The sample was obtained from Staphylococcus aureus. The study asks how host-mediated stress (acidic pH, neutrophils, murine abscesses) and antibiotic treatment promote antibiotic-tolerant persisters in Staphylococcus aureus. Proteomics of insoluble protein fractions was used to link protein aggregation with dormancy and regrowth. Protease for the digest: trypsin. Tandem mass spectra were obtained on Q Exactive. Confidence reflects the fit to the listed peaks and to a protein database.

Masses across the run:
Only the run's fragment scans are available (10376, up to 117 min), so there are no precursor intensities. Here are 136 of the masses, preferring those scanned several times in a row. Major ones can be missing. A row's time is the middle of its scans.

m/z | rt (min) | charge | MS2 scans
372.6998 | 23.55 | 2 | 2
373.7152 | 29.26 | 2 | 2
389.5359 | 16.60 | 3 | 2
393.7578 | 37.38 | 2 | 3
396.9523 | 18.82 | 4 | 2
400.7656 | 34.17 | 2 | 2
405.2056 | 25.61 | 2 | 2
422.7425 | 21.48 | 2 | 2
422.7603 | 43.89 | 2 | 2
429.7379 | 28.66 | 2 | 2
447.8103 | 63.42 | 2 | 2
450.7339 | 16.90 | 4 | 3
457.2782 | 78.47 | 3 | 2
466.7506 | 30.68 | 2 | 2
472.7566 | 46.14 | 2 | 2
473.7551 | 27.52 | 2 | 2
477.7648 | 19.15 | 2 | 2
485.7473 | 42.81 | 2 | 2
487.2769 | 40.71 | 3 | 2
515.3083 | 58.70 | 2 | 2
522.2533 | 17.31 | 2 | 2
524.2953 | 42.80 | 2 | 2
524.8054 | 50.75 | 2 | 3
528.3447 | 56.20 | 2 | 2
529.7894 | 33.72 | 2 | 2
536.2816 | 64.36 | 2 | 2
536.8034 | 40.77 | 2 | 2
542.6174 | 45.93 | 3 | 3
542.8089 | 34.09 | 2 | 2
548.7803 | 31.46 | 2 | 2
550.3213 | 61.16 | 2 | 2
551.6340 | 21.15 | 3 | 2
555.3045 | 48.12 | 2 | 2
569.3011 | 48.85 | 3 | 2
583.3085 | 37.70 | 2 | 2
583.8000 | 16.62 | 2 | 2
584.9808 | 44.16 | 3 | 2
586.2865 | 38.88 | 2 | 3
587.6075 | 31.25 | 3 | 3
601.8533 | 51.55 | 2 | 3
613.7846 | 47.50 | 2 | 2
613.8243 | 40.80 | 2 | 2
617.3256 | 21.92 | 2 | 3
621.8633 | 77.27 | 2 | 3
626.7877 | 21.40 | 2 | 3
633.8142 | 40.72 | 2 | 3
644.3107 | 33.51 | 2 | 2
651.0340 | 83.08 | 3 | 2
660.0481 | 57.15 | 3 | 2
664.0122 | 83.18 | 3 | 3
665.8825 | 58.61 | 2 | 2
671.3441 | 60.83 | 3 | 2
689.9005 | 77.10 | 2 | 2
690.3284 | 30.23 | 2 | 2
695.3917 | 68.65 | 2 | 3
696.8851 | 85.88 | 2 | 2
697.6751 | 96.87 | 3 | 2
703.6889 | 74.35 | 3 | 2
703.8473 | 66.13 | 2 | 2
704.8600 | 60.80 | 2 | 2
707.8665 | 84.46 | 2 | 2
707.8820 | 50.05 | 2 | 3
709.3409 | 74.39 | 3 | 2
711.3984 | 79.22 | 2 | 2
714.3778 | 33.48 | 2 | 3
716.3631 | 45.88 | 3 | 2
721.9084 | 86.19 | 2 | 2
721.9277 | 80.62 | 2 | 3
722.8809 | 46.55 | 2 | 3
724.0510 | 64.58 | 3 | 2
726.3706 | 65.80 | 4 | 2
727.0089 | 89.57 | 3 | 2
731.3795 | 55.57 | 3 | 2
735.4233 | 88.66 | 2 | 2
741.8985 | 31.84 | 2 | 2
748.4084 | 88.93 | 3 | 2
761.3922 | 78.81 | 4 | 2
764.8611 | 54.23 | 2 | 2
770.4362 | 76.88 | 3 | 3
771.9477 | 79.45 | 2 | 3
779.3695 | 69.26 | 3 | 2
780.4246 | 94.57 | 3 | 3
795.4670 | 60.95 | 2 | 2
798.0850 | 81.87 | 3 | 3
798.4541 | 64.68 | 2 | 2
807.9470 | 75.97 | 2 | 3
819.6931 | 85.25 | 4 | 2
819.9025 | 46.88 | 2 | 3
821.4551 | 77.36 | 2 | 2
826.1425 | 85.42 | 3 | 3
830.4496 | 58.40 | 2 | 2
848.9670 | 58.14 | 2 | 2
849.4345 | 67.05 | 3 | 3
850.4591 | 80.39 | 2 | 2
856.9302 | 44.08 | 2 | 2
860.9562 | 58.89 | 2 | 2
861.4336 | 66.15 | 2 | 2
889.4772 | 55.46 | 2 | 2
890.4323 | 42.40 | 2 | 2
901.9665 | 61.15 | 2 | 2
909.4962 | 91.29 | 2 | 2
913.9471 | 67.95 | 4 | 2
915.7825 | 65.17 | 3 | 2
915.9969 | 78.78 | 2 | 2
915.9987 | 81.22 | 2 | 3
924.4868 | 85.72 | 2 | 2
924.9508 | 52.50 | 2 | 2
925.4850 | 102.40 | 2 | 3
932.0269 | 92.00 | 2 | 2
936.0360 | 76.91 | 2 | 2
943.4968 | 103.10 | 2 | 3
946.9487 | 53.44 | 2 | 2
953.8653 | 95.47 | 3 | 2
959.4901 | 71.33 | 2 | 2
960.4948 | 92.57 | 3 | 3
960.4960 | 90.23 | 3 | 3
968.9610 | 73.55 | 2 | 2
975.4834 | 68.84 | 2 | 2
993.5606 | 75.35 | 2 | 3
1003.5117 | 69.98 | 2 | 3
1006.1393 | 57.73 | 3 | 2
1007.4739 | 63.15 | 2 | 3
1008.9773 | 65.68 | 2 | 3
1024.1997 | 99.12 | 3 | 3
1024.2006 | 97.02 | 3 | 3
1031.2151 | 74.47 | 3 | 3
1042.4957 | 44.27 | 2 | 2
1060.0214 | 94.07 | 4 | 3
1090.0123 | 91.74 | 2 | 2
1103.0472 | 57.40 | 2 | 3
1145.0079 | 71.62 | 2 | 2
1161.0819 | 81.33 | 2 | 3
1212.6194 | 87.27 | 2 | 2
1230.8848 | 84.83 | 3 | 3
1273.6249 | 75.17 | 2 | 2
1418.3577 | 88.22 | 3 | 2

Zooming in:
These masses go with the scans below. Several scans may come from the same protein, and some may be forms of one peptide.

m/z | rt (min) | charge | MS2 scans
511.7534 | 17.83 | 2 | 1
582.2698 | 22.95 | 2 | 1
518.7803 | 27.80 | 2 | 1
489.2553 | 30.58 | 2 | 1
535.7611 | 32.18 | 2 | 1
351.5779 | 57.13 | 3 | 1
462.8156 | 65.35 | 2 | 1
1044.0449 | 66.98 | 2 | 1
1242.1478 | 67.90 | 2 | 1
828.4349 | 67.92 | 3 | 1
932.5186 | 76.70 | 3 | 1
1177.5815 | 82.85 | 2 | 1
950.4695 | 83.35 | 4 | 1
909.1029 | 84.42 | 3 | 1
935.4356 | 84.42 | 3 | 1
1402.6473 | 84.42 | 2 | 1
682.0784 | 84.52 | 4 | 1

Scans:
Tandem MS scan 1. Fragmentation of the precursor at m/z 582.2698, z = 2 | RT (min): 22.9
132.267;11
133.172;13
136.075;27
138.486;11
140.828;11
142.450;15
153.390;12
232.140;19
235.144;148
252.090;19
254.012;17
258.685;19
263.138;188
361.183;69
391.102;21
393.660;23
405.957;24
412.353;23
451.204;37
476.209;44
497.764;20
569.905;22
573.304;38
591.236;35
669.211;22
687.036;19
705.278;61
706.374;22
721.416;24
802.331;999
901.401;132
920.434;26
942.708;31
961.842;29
Likeliest peptide: VYVPNDDEGR
Reliability: secure
From: DNA-directed RNA polymerase subunit beta (rpoB, P60278)
Interpreted peaks: 232.140 -> y2 +GR, 361.183 -> y3 +E, 476.209 -> y4 +D, 591.236 -> y5 +D, 705.278 -> y6 +N, 802.331 -> y7 +P, 901.401 -> y8 +V, 451.204 -> y8++, 263.138 -> b2 +VY, 573.304 -> b5 +VPN, 235.144 -> a2, 136.075 -> imm(Y)

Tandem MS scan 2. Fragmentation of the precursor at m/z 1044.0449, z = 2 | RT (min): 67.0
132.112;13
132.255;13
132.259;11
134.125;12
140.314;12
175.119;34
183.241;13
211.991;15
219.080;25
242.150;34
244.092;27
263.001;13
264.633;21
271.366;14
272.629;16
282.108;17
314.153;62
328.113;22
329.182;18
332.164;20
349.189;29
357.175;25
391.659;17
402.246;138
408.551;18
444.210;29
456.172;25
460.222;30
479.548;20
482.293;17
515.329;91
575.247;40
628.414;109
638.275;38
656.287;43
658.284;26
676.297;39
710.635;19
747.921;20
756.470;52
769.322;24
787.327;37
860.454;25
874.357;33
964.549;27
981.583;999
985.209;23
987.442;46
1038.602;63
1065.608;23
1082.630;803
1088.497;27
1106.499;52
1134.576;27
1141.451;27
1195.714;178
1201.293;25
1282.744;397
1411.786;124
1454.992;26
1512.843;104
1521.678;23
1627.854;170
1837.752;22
Likeliest peptide: MSIQDTESITPQQLINIR
Reliability: secure
From: DNA-directed RNA polymerase subunit beta (rpoB, P60278)
Interpreted peaks: 175.119 -> y1 +R, 402.246 -> y3 +NI, 515.329 -> y4 +I, 628.414 -> y5 +L, 756.470 -> y6 +Q, 981.583 -> y8 +PQ, 1082.630 -> y9 +T, 1195.714 -> y10 +I, 1282.744 -> y11 +S, 1411.786 -> y12 +E, 1512.843 -> y13 +T, 1627.854 -> y14 +D, 219.080 -> b2 +MS, 332.164 -> b3 +I, 460.222 -> b4 +Q, 575.247 -> b5 +D, 676.297 -> b6 +T, 1106.499 -> b10, 964.549 -> y8-NH3, 1065.608 -> y9-NH3, 747.921 -> y13-H2O++, 314.153 -> b3-H2O, 658.284 -> b6-H2O, 787.327 -> b7-H2O, 874.357 -> b8-H2O, 987.442 -> b9-H2O, 1088.497 -> b10-H2O, 242.150 -> internal IQ, 244.092 -> internal QD, 329.182 -> internal SIQ, 357.175 -> internal IQD, 444.210 -> internal SIQD

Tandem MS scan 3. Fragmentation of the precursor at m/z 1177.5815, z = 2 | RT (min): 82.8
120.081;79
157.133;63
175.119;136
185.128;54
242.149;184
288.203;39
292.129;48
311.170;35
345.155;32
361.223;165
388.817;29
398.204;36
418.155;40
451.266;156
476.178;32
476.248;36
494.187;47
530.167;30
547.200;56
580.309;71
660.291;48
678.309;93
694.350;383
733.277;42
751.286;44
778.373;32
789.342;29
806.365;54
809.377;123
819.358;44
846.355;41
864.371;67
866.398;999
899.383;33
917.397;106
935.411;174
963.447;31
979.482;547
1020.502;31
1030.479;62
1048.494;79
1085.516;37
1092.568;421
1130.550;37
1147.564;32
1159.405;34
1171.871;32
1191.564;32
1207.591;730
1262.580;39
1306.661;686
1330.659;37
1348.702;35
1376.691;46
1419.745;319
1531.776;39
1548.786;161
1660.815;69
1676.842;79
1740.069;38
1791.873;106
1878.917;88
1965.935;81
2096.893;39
Likeliest peptide: ALGFSSDQEIVDLLGDNEYLR
Reliability: secure
From: DNA-directed RNA polymerase subunit beta (rpoB, P60278)
Interpreted peaks: 175.119 -> y1 +R, 288.203 -> y2 +L, 451.266 -> y3 +Y, 580.309 -> y4 +E, 694.350 -> y5 +N, 809.377 -> y6 +D, 866.398 -> y7 +G, 979.482 -> y8 +L, 1092.568 -> y9 +L, 1207.591 -> y10 +D, 1306.661 -> y11 +V, 1419.745 -> y12 +I, 1548.786 -> y13 +E, 1676.842 -> y14 +Q, 1791.873 -> y15 +D, 1878.917 -> y16 +S, 1965.935 -> y17 +S, 1085.516 -> y19++ +GF, 185.128 -> b2 +AL, 242.149 -> b3 +G, 476.248 -> b5 +FS, 678.309 -> b7 +SD, 806.365 -> b8 +Q, 935.411 -> b9 +E, 1048.494 -> b10 +I, 1147.564 -> b11 +V, 1262.580 -> b12 +D, 1660.815 -> b16, 789.342 -> b8-NH3, 917.397 -> b9-H2O, 1030.479 -> b10-H2O, 157.133 -> a2, 778.373 -> a8, 1020.502 -> a10, 292.129 -> internal GFS, 418.155 -> internal SSDQ, 120.081 -> imm(F)

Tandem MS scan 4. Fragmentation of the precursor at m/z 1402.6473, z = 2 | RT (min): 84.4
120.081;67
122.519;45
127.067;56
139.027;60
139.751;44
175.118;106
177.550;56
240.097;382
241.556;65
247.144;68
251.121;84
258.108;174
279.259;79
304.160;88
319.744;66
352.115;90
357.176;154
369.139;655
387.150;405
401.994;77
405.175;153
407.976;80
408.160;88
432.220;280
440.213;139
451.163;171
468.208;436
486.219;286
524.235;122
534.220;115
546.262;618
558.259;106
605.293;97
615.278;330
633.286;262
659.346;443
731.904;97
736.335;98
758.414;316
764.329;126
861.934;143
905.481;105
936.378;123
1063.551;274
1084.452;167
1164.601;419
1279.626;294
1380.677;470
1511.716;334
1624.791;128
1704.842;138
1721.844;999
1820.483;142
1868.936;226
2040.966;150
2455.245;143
Likeliest peptide: EQEVFMGDFPLMTDTGTFVINGAER
Reliability: secure
From: DNA-directed RNA polymerase subunit beta (rpoB, P60278)
Interpreted peaks: 175.118 -> y1 +R, 304.160 -> y2 +E, 432.220 -> y4 +GA, 546.262 -> y5 +N, 659.346 -> y6 +I, 758.414 -> y7 +V, 905.481 -> y8 +F, 1063.551 -> y10 +GT, 1164.601 -> y11 +T, 1279.626 -> y12 +D, 1380.677 -> y13 +T, 1511.716 -> y14 +M, 1624.791 -> y15 +L, 1721.844 -> y16 +P, 2040.966 -> y19 +GDF, 258.108 -> b2 +EQ, 387.150 -> b3 +E, 486.219 -> b4 +V, 633.286 -> b5 +F, 764.329 -> b6 +M, 936.378 -> b8 +GD, 240.097 -> b2-H2O, 369.139 -> b3-H2O, 468.208 -> b4-H2O, 615.278 -> b5-H2O, 605.293 -> a5, 736.335 -> a6, 247.144 -> internal VF, 357.176 -> internal QEV, 451.163 -> internal FMGD, 558.259 -> internal PLMTD, 120.081 -> imm(F)

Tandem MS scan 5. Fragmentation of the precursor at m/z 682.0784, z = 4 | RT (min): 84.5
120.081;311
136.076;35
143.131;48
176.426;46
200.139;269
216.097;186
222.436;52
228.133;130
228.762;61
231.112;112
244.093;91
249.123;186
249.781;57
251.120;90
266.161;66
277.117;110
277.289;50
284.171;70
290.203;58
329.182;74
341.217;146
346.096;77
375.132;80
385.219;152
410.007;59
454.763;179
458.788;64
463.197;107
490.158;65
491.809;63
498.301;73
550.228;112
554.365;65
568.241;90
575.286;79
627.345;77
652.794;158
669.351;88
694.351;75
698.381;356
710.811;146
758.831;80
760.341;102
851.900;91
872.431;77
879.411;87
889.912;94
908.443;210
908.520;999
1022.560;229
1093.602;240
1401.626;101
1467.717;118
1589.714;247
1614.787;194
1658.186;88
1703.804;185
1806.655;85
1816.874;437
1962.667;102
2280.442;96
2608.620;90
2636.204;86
Likeliest peptide: EFFGSSQLSQFMDQANPLAELTHK
Reliability: secure
From: DNA-directed RNA polymerase subunit beta (rpoB, P60278)
Interpreted peaks: 284.171 -> y2 +HK, 385.219 -> y3 +T, 498.301 -> y4 +L, 627.345 -> y5 +E, 698.381 -> y6 +A, 908.520 -> y8 +PL, 454.763 -> y8++, 1022.560 -> y9 +N, 1093.602 -> y10 +A, 1467.717 -> y13 +MDQ, 1614.787 -> y14 +F, 277.117 -> b2 +EF, 568.241 -> b5 +FGS, 266.161 -> y2-H2O, 463.197 -> b4-H2O, 550.228 -> b5-H2O, 249.123 -> a2, 216.097 -> internal SQ, 244.093 -> internal DQ, 329.182 -> internal SQL, 375.132 -> internal MDQ, 120.081 -> imm(F)

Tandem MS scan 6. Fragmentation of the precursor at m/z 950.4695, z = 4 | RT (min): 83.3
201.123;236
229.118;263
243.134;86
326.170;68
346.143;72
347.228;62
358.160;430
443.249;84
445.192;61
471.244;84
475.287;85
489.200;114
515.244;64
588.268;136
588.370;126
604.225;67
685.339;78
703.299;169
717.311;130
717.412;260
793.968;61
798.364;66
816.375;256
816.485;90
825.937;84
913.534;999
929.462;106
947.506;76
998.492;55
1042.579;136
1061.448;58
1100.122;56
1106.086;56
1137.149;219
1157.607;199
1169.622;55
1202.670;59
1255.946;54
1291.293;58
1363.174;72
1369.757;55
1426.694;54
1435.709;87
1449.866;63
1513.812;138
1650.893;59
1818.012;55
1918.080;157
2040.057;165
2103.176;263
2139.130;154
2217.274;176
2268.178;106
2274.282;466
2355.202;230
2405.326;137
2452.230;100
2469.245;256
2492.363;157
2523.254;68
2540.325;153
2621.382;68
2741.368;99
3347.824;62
Likeliest peptide: IDEIMDVLESNANSEVFELHGSVIDEPVEIQSIK
Reliability: secure
From: DNA-directed RNA polymerase subunit beta (rpoB, P60278)
Interpreted peaks: 347.228 -> y3 +SIK, 475.287 -> y4 +Q, 588.370 -> y5 +I, 717.412 -> y6 +E, 816.485 -> y7 +V, 913.534 -> y8 +P, 1042.579 -> y9 +E, 1157.607 -> y10 +D, 1369.757 -> y12 +VI, 1513.812 -> y14 +GS, 825.937 -> y15++ +H, 2040.057 -> y18 +FEL, 2139.130 -> y19 +V, 2268.178 -> y20 +E, 2355.202 -> y21 +S, 2469.245 -> y22 +N, 2741.368 -> y25 +SNA, 1435.709 -> y26++ +E, 229.118 -> b2 +ID, 358.160 -> b3 +E, 471.244 -> b4 +I, 717.311 -> b6 +MD, 816.375 -> b7 +V, 929.462 -> b8 +L, 2452.230 -> y22-NH3, 2523.254 -> y23-NH3, 1426.694 -> y26-H2O++, 798.364 -> b7-H2O, 201.123 -> a2, 443.249 -> a4, 243.134 -> internal EI, 326.170 -> internal EPV, 346.143 -> internal MDV, 489.200 -> internal DEIM
Looks chimeric with: DLESMGISVVSGSHPLTLLDNNPIIVK, 3+, precursor 950.17. Ions: 445.192 -> b4, 1449.866 -> y13, 1818.012 -> y17, 2103.176 -> y20

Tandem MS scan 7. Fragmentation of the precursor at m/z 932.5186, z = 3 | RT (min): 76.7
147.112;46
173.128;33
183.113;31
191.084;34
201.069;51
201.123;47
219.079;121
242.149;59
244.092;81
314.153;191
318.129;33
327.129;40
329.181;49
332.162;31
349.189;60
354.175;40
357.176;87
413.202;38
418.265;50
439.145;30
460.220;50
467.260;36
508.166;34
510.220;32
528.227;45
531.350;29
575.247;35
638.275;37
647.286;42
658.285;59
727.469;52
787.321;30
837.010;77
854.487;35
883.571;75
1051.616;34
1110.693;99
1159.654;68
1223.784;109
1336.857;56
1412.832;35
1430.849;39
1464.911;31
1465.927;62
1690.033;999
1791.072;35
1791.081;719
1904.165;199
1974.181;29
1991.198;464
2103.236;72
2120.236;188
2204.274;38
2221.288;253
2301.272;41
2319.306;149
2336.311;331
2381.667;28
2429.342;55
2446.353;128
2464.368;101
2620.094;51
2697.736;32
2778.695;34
Against scan 2, the neutral mass is about 708.46 Da heavier. The peaks in common include scan 2's b2, b3, b4 and b5. Shifted by that mass: scan 2's y1 to 883.571 (y8 here), y3 to 1110.693 (y10 here), y4 to 1223.784 (y11 here), y5 to 1336.857 (y12 here), y6 to 1464.911 (y13 here).
Likeliest peptide: MSIQDTESITPQQLINIRPVIASIK
Reliability: secure
From: DNA-directed RNA polymerase subunit beta (rpoB, P60278)
Interpreted peaks: 147.112 -> y1 +K, 418.265 -> y4 +ASI, 531.350 -> y5 +I, 727.469 -> y7 +PV, 883.571 -> y8 +R, 1110.693 -> y10 +NI, 1223.784 -> y11 +I, 1336.857 -> y12 +L, 1464.911 -> y13 +Q, 1690.033 -> y15 +PQ, 1791.081 -> y16 +T, 1904.165 -> y17 +I, 1991.198 -> y18 +S, 2120.236 -> y19 +E, 2221.288 -> y20 +T, 2336.311 -> y21 +D, 2464.368 -> y22 +Q, 219.079 -> b2 +MS, 332.162 -> b3 +I, 460.220 -> b4 +Q, 575.247 -> b5 +D, 201.123 -> y4-NH3++, 837.010 -> y15-NH3++, 1974.181 -> y18-NH3, 1051.616 -> y19-H2O++, 2204.274 -> y20-NH3, 1159.654 -> y21-H2O++, 2446.353 -> y22-H2O, 201.069 -> b2-H2O, 314.153 -> b3-H2O, 658.285 -> b6-H2O, 787.321 -> b7-H2O, 191.084 -> a2, 242.149 -> internal IQ, 244.092 -> internal QD, 318.129 -> internal TES, 329.181 -> internal SIQ, 354.175 -> internal PQQ, 357.176 -> internal IQD, 467.260 -> internal PQQL

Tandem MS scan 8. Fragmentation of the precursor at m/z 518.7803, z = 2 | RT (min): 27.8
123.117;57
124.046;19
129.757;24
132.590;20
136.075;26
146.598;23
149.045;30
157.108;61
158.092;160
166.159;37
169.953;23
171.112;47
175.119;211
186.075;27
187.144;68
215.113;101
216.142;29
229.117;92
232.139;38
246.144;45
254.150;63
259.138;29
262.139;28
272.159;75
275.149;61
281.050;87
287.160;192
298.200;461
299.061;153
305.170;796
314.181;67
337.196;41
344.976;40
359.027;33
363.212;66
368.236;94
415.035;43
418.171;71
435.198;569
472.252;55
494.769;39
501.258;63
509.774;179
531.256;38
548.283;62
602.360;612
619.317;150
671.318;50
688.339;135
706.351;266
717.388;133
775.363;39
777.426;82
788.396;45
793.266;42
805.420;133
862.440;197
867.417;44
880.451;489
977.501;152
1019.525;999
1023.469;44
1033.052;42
Likeliest peptide: RYDLASVGR
Reliability: secure
From: DNA-directed RNA polymerase subunit beta (rpoB, P60278)
Interpreted peaks: 175.119 -> y1 +R, 232.139 -> y2 +G, 602.360 -> y6, 717.388 -> y7 +D, 880.451 -> y8 +Y, 435.198 -> b3 +RYD, 548.283 -> b4 +L, 619.317 -> b5 +A, 706.351 -> b6 +S, 805.420 -> b7 +V, 862.440 -> b8 +G, 157.108 -> y1-H2O, 158.092 -> y1-NH3, 215.113 -> y2-NH3, 314.181 -> y3-NH3, 472.252 -> y5-NH3, 418.171 -> b3-NH3, 531.256 -> b4-NH3, 688.339 -> b6-H2O, 788.396 -> b7-NH3, 777.426 -> a7, 509.774 -> precursor-H2O++, 229.117 -> internal DL, 254.150 -> internal LAS-H2O, 272.159 -> internal LAS, 136.075 -> imm(Y)

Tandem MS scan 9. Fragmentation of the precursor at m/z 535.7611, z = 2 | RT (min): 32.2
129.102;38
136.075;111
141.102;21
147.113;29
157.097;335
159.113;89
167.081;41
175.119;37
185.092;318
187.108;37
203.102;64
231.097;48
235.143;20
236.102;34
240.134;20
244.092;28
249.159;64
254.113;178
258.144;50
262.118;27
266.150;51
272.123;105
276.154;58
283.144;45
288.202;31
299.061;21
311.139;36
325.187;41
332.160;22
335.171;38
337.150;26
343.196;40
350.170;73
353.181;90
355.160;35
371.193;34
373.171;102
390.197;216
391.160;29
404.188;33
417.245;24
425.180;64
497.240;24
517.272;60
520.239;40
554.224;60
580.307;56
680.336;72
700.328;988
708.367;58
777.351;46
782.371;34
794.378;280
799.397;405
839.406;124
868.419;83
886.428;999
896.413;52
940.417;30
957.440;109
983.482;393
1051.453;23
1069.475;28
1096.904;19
Likeliest peptide: SPSVYFNEK
Reliability: secure
From: DNA-directed RNA polymerase subunit beta (rpoB, P60278)
Interpreted peaks: 147.113 -> y1 +K, 276.154 -> y2 +E, 390.197 -> y3 +N, 700.328 -> y5 +YF, 799.397 -> y6 +V, 886.428 -> y7 +S, 983.482 -> y8 +P, 185.092 -> b2 +SP, 272.123 -> b3 +S, 371.193 -> b4 +V, 129.102 -> y1-H2O, 258.144 -> y2-H2O, 373.171 -> y3-NH3, 520.239 -> y4-NH3, 782.371 -> y6-NH3, 868.419 -> y7-H2O, 167.081 -> b2-H2O, 254.113 -> b3-H2O, 353.181 -> b4-H2O, 777.351 -> b7-H2O, 157.097 -> a2, 343.196 -> a4, 159.113 -> internal SV-CO, 187.108 -> internal SV, 244.092 -> internal NE, 262.118 -> internal FN, 283.144 -> internal YF-CO, 311.139 -> internal YF, 332.160 -> internal SVY-H2O, 350.170 -> internal SVY, 391.160 -> internal FNE, 425.180 -> internal YFN, 497.240 -> internal SVYF, 554.224 -> internal YFNE, 136.075 -> imm(Y)

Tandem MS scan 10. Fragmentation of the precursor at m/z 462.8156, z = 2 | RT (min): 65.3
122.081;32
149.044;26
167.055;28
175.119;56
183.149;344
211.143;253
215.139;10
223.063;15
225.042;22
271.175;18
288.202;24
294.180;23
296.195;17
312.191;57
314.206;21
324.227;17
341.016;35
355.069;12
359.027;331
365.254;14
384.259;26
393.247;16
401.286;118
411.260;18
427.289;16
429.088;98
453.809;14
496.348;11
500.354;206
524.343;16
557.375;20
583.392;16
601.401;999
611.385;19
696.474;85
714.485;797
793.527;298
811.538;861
Likeliest peptide: LPLTVLLR
Reliability: secure
From: DNA-directed RNA polymerase subunit beta (rpoB, P60278)
Interpreted peaks: 175.119 -> y1 +R, 288.202 -> y2 +L, 401.286 -> y3 +L, 500.354 -> y4 +V, 601.401 -> y5 +T, 714.485 -> y6 +L, 811.538 -> y7 +P, 211.143 -> b2 +LP, 324.227 -> b3 +L, 524.343 -> b5 +TV, 271.175 -> y2-NH3, 384.259 -> y3-NH3, 583.392 -> y5-H2O, 696.474 -> y6-H2O, 793.527 -> y7-H2O, 183.149 -> a2, 496.348 -> a5, 453.809 -> precursor-H2O++, 215.139 -> internal LT, 294.180 -> internal PLT-H2O, 296.195 -> internal LTV-H2O, 312.191 -> internal PLT, 314.206 -> internal LTV, 411.260 -> internal PLTV, 427.289 -> internal LTVL

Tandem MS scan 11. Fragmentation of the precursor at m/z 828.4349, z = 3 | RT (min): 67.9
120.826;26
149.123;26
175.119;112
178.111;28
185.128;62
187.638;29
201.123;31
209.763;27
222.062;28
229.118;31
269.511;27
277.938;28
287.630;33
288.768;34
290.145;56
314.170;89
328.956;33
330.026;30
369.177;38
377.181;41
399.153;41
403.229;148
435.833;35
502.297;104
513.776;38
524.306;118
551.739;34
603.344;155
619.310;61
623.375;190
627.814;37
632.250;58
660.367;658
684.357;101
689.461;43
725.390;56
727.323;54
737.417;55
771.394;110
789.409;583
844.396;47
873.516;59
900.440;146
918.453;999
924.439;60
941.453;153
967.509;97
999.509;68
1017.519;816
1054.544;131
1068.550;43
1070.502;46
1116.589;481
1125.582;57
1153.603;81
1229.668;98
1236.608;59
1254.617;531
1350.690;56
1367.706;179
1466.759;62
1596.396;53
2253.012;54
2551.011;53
Likeliest peptide: LAEPIVNTETGEIVVEEGTVLDR
Reliability: secure
From: DNA-directed RNA polymerase subunit beta (rpoB, P60278)
Interpreted peaks: 175.119 -> y1 +R, 290.145 -> y2 +D, 403.229 -> y3 +L, 502.297 -> y4 +V, 603.344 -> y5 +T, 660.367 -> y6 +G, 789.409 -> y7 +E, 918.453 -> y8 +E, 1017.519 -> y9 +V, 1116.589 -> y10 +V, 1229.668 -> y11 +I, 185.128 -> b2 +LA, 314.170 -> b3 +E, 524.306 -> b5 +PI, 623.375 -> b6 +V, 737.417 -> b7 +N, 967.509 -> b9 +TE, 1068.550 -> b10 +T, 1125.582 -> b11 +G, 1254.617 -> b12 +E, 1367.706 -> b13 +I, 1466.759 -> b14 +V, 771.394 -> y7-H2O, 900.440 -> y8-H2O, 999.509 -> y9-H2O, 1236.608 -> b12-H2O, 201.123 -> internal TV, 229.118 -> internal VE

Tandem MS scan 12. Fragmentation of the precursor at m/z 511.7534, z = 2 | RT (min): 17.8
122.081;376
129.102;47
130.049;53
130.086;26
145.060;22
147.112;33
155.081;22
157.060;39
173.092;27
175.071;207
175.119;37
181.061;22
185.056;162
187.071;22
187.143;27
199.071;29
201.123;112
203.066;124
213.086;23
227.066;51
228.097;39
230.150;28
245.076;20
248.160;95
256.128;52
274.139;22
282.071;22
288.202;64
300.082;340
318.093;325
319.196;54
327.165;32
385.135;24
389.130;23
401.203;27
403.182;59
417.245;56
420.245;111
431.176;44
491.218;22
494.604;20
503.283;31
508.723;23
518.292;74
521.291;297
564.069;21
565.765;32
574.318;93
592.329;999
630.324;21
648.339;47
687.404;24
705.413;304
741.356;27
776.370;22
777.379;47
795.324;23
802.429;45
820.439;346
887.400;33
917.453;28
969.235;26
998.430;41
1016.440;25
Likeliest peptide: DSDIATTATK
Reliability: secure
From: Large ribosomal subunit protein uL18 (rplR, Q99S37)
Interpreted peaks: 147.112 -> y1 +K, 248.160 -> y2 +T, 319.196 -> y3 +A, 420.245 -> y4 +T, 521.291 -> y5 +T, 592.329 -> y6 +A, 705.413 -> y7 +I, 820.439 -> y8 +D, 203.066 -> b2 +DS, 318.093 -> b3 +D, 431.176 -> b4 +I, 129.102 -> y1-H2O, 130.086 -> y1-NH3, 230.150 -> y2-H2O, 503.283 -> y5-H2O, 574.318 -> y6-H2O, 687.404 -> y7-H2O, 802.429 -> y8-H2O, 185.056 -> b2-H2O, 300.082 -> b3-H2O, 175.071 -> a2, 403.182 -> a4, 155.081 -> internal AT-H2O, 173.092 -> internal AT, 256.128 -> internal ATT-H2O, 274.139 -> internal ATT, 401.203 -> internal DIAT

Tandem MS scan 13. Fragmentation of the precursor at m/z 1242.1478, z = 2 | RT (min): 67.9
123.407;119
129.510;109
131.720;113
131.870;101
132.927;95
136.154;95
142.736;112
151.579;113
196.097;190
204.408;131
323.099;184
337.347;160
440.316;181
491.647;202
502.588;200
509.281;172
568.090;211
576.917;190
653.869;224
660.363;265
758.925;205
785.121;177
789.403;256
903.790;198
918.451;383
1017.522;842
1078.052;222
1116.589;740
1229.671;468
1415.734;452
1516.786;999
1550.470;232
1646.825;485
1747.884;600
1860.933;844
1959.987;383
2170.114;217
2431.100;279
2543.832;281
The same neutral mass as scan 11, in a different charge state and at about the same time. Recurring here: scan 11's y6, y7, y8, y9, y10 and y11.
Likeliest peptide: LAEPIVNTETGEIVVEEGTVLDR
Reliability: secure
From: DNA-directed RNA polymerase subunit beta (rpoB, P60278)
Interpreted peaks: 660.363 -> y6, 789.403 -> y7 +E, 918.451 -> y8 +E, 1017.522 -> y9 +V, 1116.589 -> y10 +V, 1229.671 -> y11 +I, 1415.734 -> y13 +GE, 1516.786 -> y14 +T, 1860.933 -> y17 +NTE, 1959.987 -> y18 +V, 2170.114 -> y20 +PI

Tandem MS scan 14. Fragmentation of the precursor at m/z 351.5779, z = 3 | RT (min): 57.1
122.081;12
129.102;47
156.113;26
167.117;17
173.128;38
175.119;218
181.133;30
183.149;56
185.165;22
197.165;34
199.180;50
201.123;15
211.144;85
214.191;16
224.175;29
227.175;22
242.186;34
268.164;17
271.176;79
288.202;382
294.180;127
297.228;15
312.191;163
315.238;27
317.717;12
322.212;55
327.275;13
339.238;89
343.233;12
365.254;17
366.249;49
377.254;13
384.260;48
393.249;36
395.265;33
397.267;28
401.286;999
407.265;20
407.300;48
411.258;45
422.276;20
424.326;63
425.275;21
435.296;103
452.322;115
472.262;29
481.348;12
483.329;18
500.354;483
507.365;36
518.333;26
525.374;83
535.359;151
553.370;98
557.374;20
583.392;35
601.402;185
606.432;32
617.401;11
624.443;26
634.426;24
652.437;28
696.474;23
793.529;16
Against scan 10, this peptide measures about 128.10 Da heavier. The peaks in common include that scan's y1, y2, y3, y4 and y5. Shifted by that mass: that scan's b2 to 339.238 (b3 here), b3 to 452.322 (b4 here), b5 to 652.437 (b6 here).
Likeliest peptide: KLPLTVLLR
Reliability: secure
From: DNA-directed RNA polymerase subunit beta (rpoB, P60278)
Interpreted peaks: 175.119 -> y1 +R, 288.202 -> y2 +L, 401.286 -> y3 +L, 500.354 -> y4 +V, 601.402 -> y5 +T, 242.186 -> b2 +KL, 339.238 -> b3 +P, 452.322 -> b4 +L, 553.370 -> b5 +T, 652.437 -> b6 +V, 271.176 -> y2-NH3, 384.260 -> y3-NH3, 483.329 -> y4-NH3, 583.392 -> y5-H2O, 696.474 -> y6-H2O, 793.529 -> y7-H2O, 397.267 -> y7-H2O++, 224.175 -> b2-H2O, 322.212 -> b3-NH3, 435.296 -> b4-NH3, 535.359 -> b5-H2O, 634.426 -> b6-H2O, 317.717 -> b6-H2O++, 214.191 -> a2, 424.326 -> a4, 525.374 -> a5, 624.443 -> a6, 173.128 -> internal TV-CO, 183.149 -> internal LP-CO, 199.180 -> internal LL-CO, 201.123 -> internal TV, 211.144 -> internal LP, 227.175 -> internal LL, 294.180 -> internal PLT-H2O, 312.191 -> internal PLT, 411.258 -> internal PLTV, 425.275 -> internal LPLT

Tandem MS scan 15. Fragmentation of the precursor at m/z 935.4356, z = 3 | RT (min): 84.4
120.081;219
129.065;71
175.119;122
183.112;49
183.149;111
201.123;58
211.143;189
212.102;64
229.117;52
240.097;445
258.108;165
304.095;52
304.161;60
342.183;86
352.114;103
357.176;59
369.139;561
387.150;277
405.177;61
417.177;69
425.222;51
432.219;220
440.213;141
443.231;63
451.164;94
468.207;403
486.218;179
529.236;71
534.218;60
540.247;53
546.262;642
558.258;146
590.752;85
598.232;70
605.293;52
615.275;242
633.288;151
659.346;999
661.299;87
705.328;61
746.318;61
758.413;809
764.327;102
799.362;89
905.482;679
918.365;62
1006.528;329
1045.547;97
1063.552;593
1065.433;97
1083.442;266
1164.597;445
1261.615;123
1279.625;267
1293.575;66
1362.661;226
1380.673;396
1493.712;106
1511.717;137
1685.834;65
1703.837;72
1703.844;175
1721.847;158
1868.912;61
Same neutral mass as scan 4, at another charge and at about the same time. Recurring here: that scan's y7, y8, y10, y11, y12, y13, y14 and y16.
Likeliest peptide: EQEVFMGDFPLMTDTGTFVINGAER
Reliability: secure
From: DNA-directed RNA polymerase subunit beta (rpoB, P60278)
Interpreted peaks: 175.119 -> y1 +R, 304.161 -> y2 +E, 432.219 -> y4 +GA, 546.262 -> y5 +N, 659.346 -> y6 +I, 758.413 -> y7 +V, 905.482 -> y8 +F, 1006.528 -> y9 +T, 1063.552 -> y10 +G, 1164.597 -> y11 +T, 1279.625 -> y12 +D, 1380.673 -> y13 +T, 1511.717 -> y14 +M, 1721.847 -> y16 +PL, 1868.912 -> y17 +F, 258.108 -> b2 +EQ, 387.150 -> b3 +E, 486.218 -> b4 +V, 633.288 -> b5 +F, 764.327 -> b6 +M, 1083.442 -> b9 +GDF, 1293.575 -> b11 +PL, 529.236 -> y5-NH3, 1045.547 -> y10-H2O, 1261.615 -> y12-H2O, 1362.661 -> y13-H2O, 1493.712 -> y14-H2O, 1703.844 -> y16-H2O, 240.097 -> b2-H2O, 369.139 -> b3-H2O, 468.207 -> b4-H2O, 615.275 -> b5-H2O, 746.318 -> b6-H2O, 918.365 -> b8-H2O, 1065.433 -> b9-H2O, 605.293 -> a5, 129.065 -> internal GA, 183.149 -> internal PL-CO, 201.123 -> internal EV-CO, 211.143 -> internal PL, 229.117 -> internal EV, 304.095 -> internal MGD, 342.183 -> internal PLM, 357.176 -> internal QEV, 417.177 -> internal GDFP, 443.231 -> internal PLMT, 451.164 -> internal FMGD, 558.258 -> internal PLMTD, 120.081 -> imm(F)

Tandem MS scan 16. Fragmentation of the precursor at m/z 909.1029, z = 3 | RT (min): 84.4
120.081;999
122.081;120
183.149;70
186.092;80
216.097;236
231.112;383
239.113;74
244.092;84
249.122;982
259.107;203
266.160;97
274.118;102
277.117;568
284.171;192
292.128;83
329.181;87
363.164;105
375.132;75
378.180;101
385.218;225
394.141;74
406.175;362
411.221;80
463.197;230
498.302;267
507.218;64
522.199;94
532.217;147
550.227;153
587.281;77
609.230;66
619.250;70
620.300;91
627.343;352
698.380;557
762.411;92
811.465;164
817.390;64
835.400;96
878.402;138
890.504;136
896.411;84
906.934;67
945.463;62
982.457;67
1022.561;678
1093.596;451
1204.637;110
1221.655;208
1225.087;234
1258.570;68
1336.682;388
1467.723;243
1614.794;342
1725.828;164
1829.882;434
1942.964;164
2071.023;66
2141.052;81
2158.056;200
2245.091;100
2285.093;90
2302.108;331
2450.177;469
Same neutral mass as scan 5, in a different charge state and at about the same time. Shared peaks include scan 5's y3, y4, y5, y6, y9, y10, y13 and y14.
Likeliest peptide: EFFGSSQLSQFMDQANPLAELTHK
Reliability: secure
From: DNA-directed RNA polymerase subunit beta (rpoB, P60278)
Interpreted peaks: 284.171 -> y2 +HK, 385.218 -> y3 +T, 498.302 -> y4 +L, 627.343 -> y5 +E, 698.380 -> y6 +A, 811.465 -> y7 +L, 1022.561 -> y9 +NP, 1093.596 -> y10 +A, 1221.655 -> y11 +Q, 1336.682 -> y12 +D, 1467.723 -> y13 +M, 1614.794 -> y14 +F, 1829.882 -> y16 +SQ, 1942.964 -> y17 +L, 2071.023 -> y18 +Q, 2158.056 -> y19 +S, 2245.091 -> y20 +S, 2302.108 -> y21 +G, 1225.087 -> y22++ +F, 277.117 -> b2 +EF, 896.411 -> b8, 1258.570 -> b11 +SQF, 266.160 -> y2-H2O, 890.504 -> y8-H2O, 1204.637 -> y11-NH3, 1725.828 -> y15-NH3, 906.934 -> y16-NH3++, 2285.093 -> y21-NH3, 259.107 -> b2-H2O, 406.175 -> b3-H2O, 463.197 -> b4-H2O, 550.227 -> b5-H2O, 878.402 -> b8-H2O, 249.122 -> a2, 216.097 -> internal SQ, 239.113 -> internal TH, 244.092 -> internal DQ, 274.118 -> internal FGS-H2O, 292.128 -> internal FGS, 329.181 -> internal SQL, 363.164 -> internal SQF, 375.132 -> internal MDQ, 394.141 -> internal FMD, 411.221 -> internal PLAE, 522.199 -> internal QFMD, 120.081 -> imm(F)

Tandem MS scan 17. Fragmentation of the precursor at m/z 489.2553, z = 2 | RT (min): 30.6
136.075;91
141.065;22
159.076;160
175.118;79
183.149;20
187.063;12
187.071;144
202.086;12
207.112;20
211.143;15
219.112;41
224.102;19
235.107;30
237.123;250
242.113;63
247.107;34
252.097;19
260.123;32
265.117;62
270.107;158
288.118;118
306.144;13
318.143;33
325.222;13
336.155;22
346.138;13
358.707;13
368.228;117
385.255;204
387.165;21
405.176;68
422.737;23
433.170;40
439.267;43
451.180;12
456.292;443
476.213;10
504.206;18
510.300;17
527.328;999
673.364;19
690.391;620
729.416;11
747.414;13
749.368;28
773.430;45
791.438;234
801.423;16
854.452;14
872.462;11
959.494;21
Likeliest peptide: DATYAAPLR
Reliability: secure
From: DNA-directed RNA polymerase subunit beta (rpoB, P60278)
Interpreted peaks: 175.118 -> y1 +R, 385.255 -> y3 +PL, 456.292 -> y4 +A, 527.328 -> y5 +A, 690.391 -> y6 +Y, 791.438 -> y7 +T, 187.071 -> b2 +DA, 288.118 -> b3 +T, 451.180 -> b4 +Y, 368.228 -> y3-NH3, 439.267 -> y4-NH3, 510.300 -> y5-NH3, 673.364 -> y6-NH3, 773.430 -> y7-H2O, 422.737 -> y8-H2O++, 270.107 -> b3-H2O, 433.170 -> b4-H2O, 504.206 -> b5-H2O, 159.076 -> a2, 260.123 -> a3, 183.149 -> internal PL-CO, 207.112 -> internal YA-CO, 211.143 -> internal PL, 235.107 -> internal YA, 237.123 -> internal TY-CO, 247.107 -> internal TY-H2O, 265.117 -> internal TY, 306.144 -> internal YAA, 318.143 -> internal ATY-H2O, 336.155 -> internal ATY, 136.075 -> imm(Y)

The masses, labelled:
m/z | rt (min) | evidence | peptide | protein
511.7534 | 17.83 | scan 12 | DSDIATTATK | rplR
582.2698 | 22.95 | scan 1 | VYVPNDDEGR | rpoB
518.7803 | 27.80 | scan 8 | RYDLASVGR | rpoB
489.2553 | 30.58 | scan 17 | DATYAAPLR | rpoB
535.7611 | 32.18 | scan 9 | SPSVYFNEK | rpoB
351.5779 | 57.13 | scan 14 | KLPLTVLLR | rpoB
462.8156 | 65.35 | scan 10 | LPLTVLLR | rpoB
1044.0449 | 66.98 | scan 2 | MSIQDTESITPQQLINIR | rpoB
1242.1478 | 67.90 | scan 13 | LAEPIVNTETGEIVVEEGTVLDR | rpoB
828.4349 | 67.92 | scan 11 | LAEPIVNTETGEIVVEEGTVLDR | rpoB
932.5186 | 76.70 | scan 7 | MSIQDTESITPQQLINIRPVIASIK | rpoB
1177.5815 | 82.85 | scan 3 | ALGFSSDQEIVDLLGDNEYLR | rpoB
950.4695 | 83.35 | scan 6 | IDEIMDVLESNANSEVFELHGSVIDEPVEIQSIK | rpoB
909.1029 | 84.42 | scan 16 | EFFGSSQLSQFMDQANPLAELTHK | rpoB
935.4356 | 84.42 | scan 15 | EQEVFMGDFPLMTDTGTFVINGAER | rpoB
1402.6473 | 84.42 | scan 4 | EQEVFMGDFPLMTDTGTFVINGAER | rpoB
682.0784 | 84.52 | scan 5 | EFFGSSQLSQFMDQANPLAELTHK | rpoB

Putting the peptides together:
- Scans 1, 2, 3, 4, 5, 6, 7, 8, 9, 10, 11, 13, 14, 15, 16 and 17: 13 peptides of DNA-directed RNA polymerase subunit beta (rpoB, P60278). These scans cover residues 85-93, 108-132, 141-149, 189-218, 264-272, 290-312, 315-358 and 434-482 of its 1183 residues.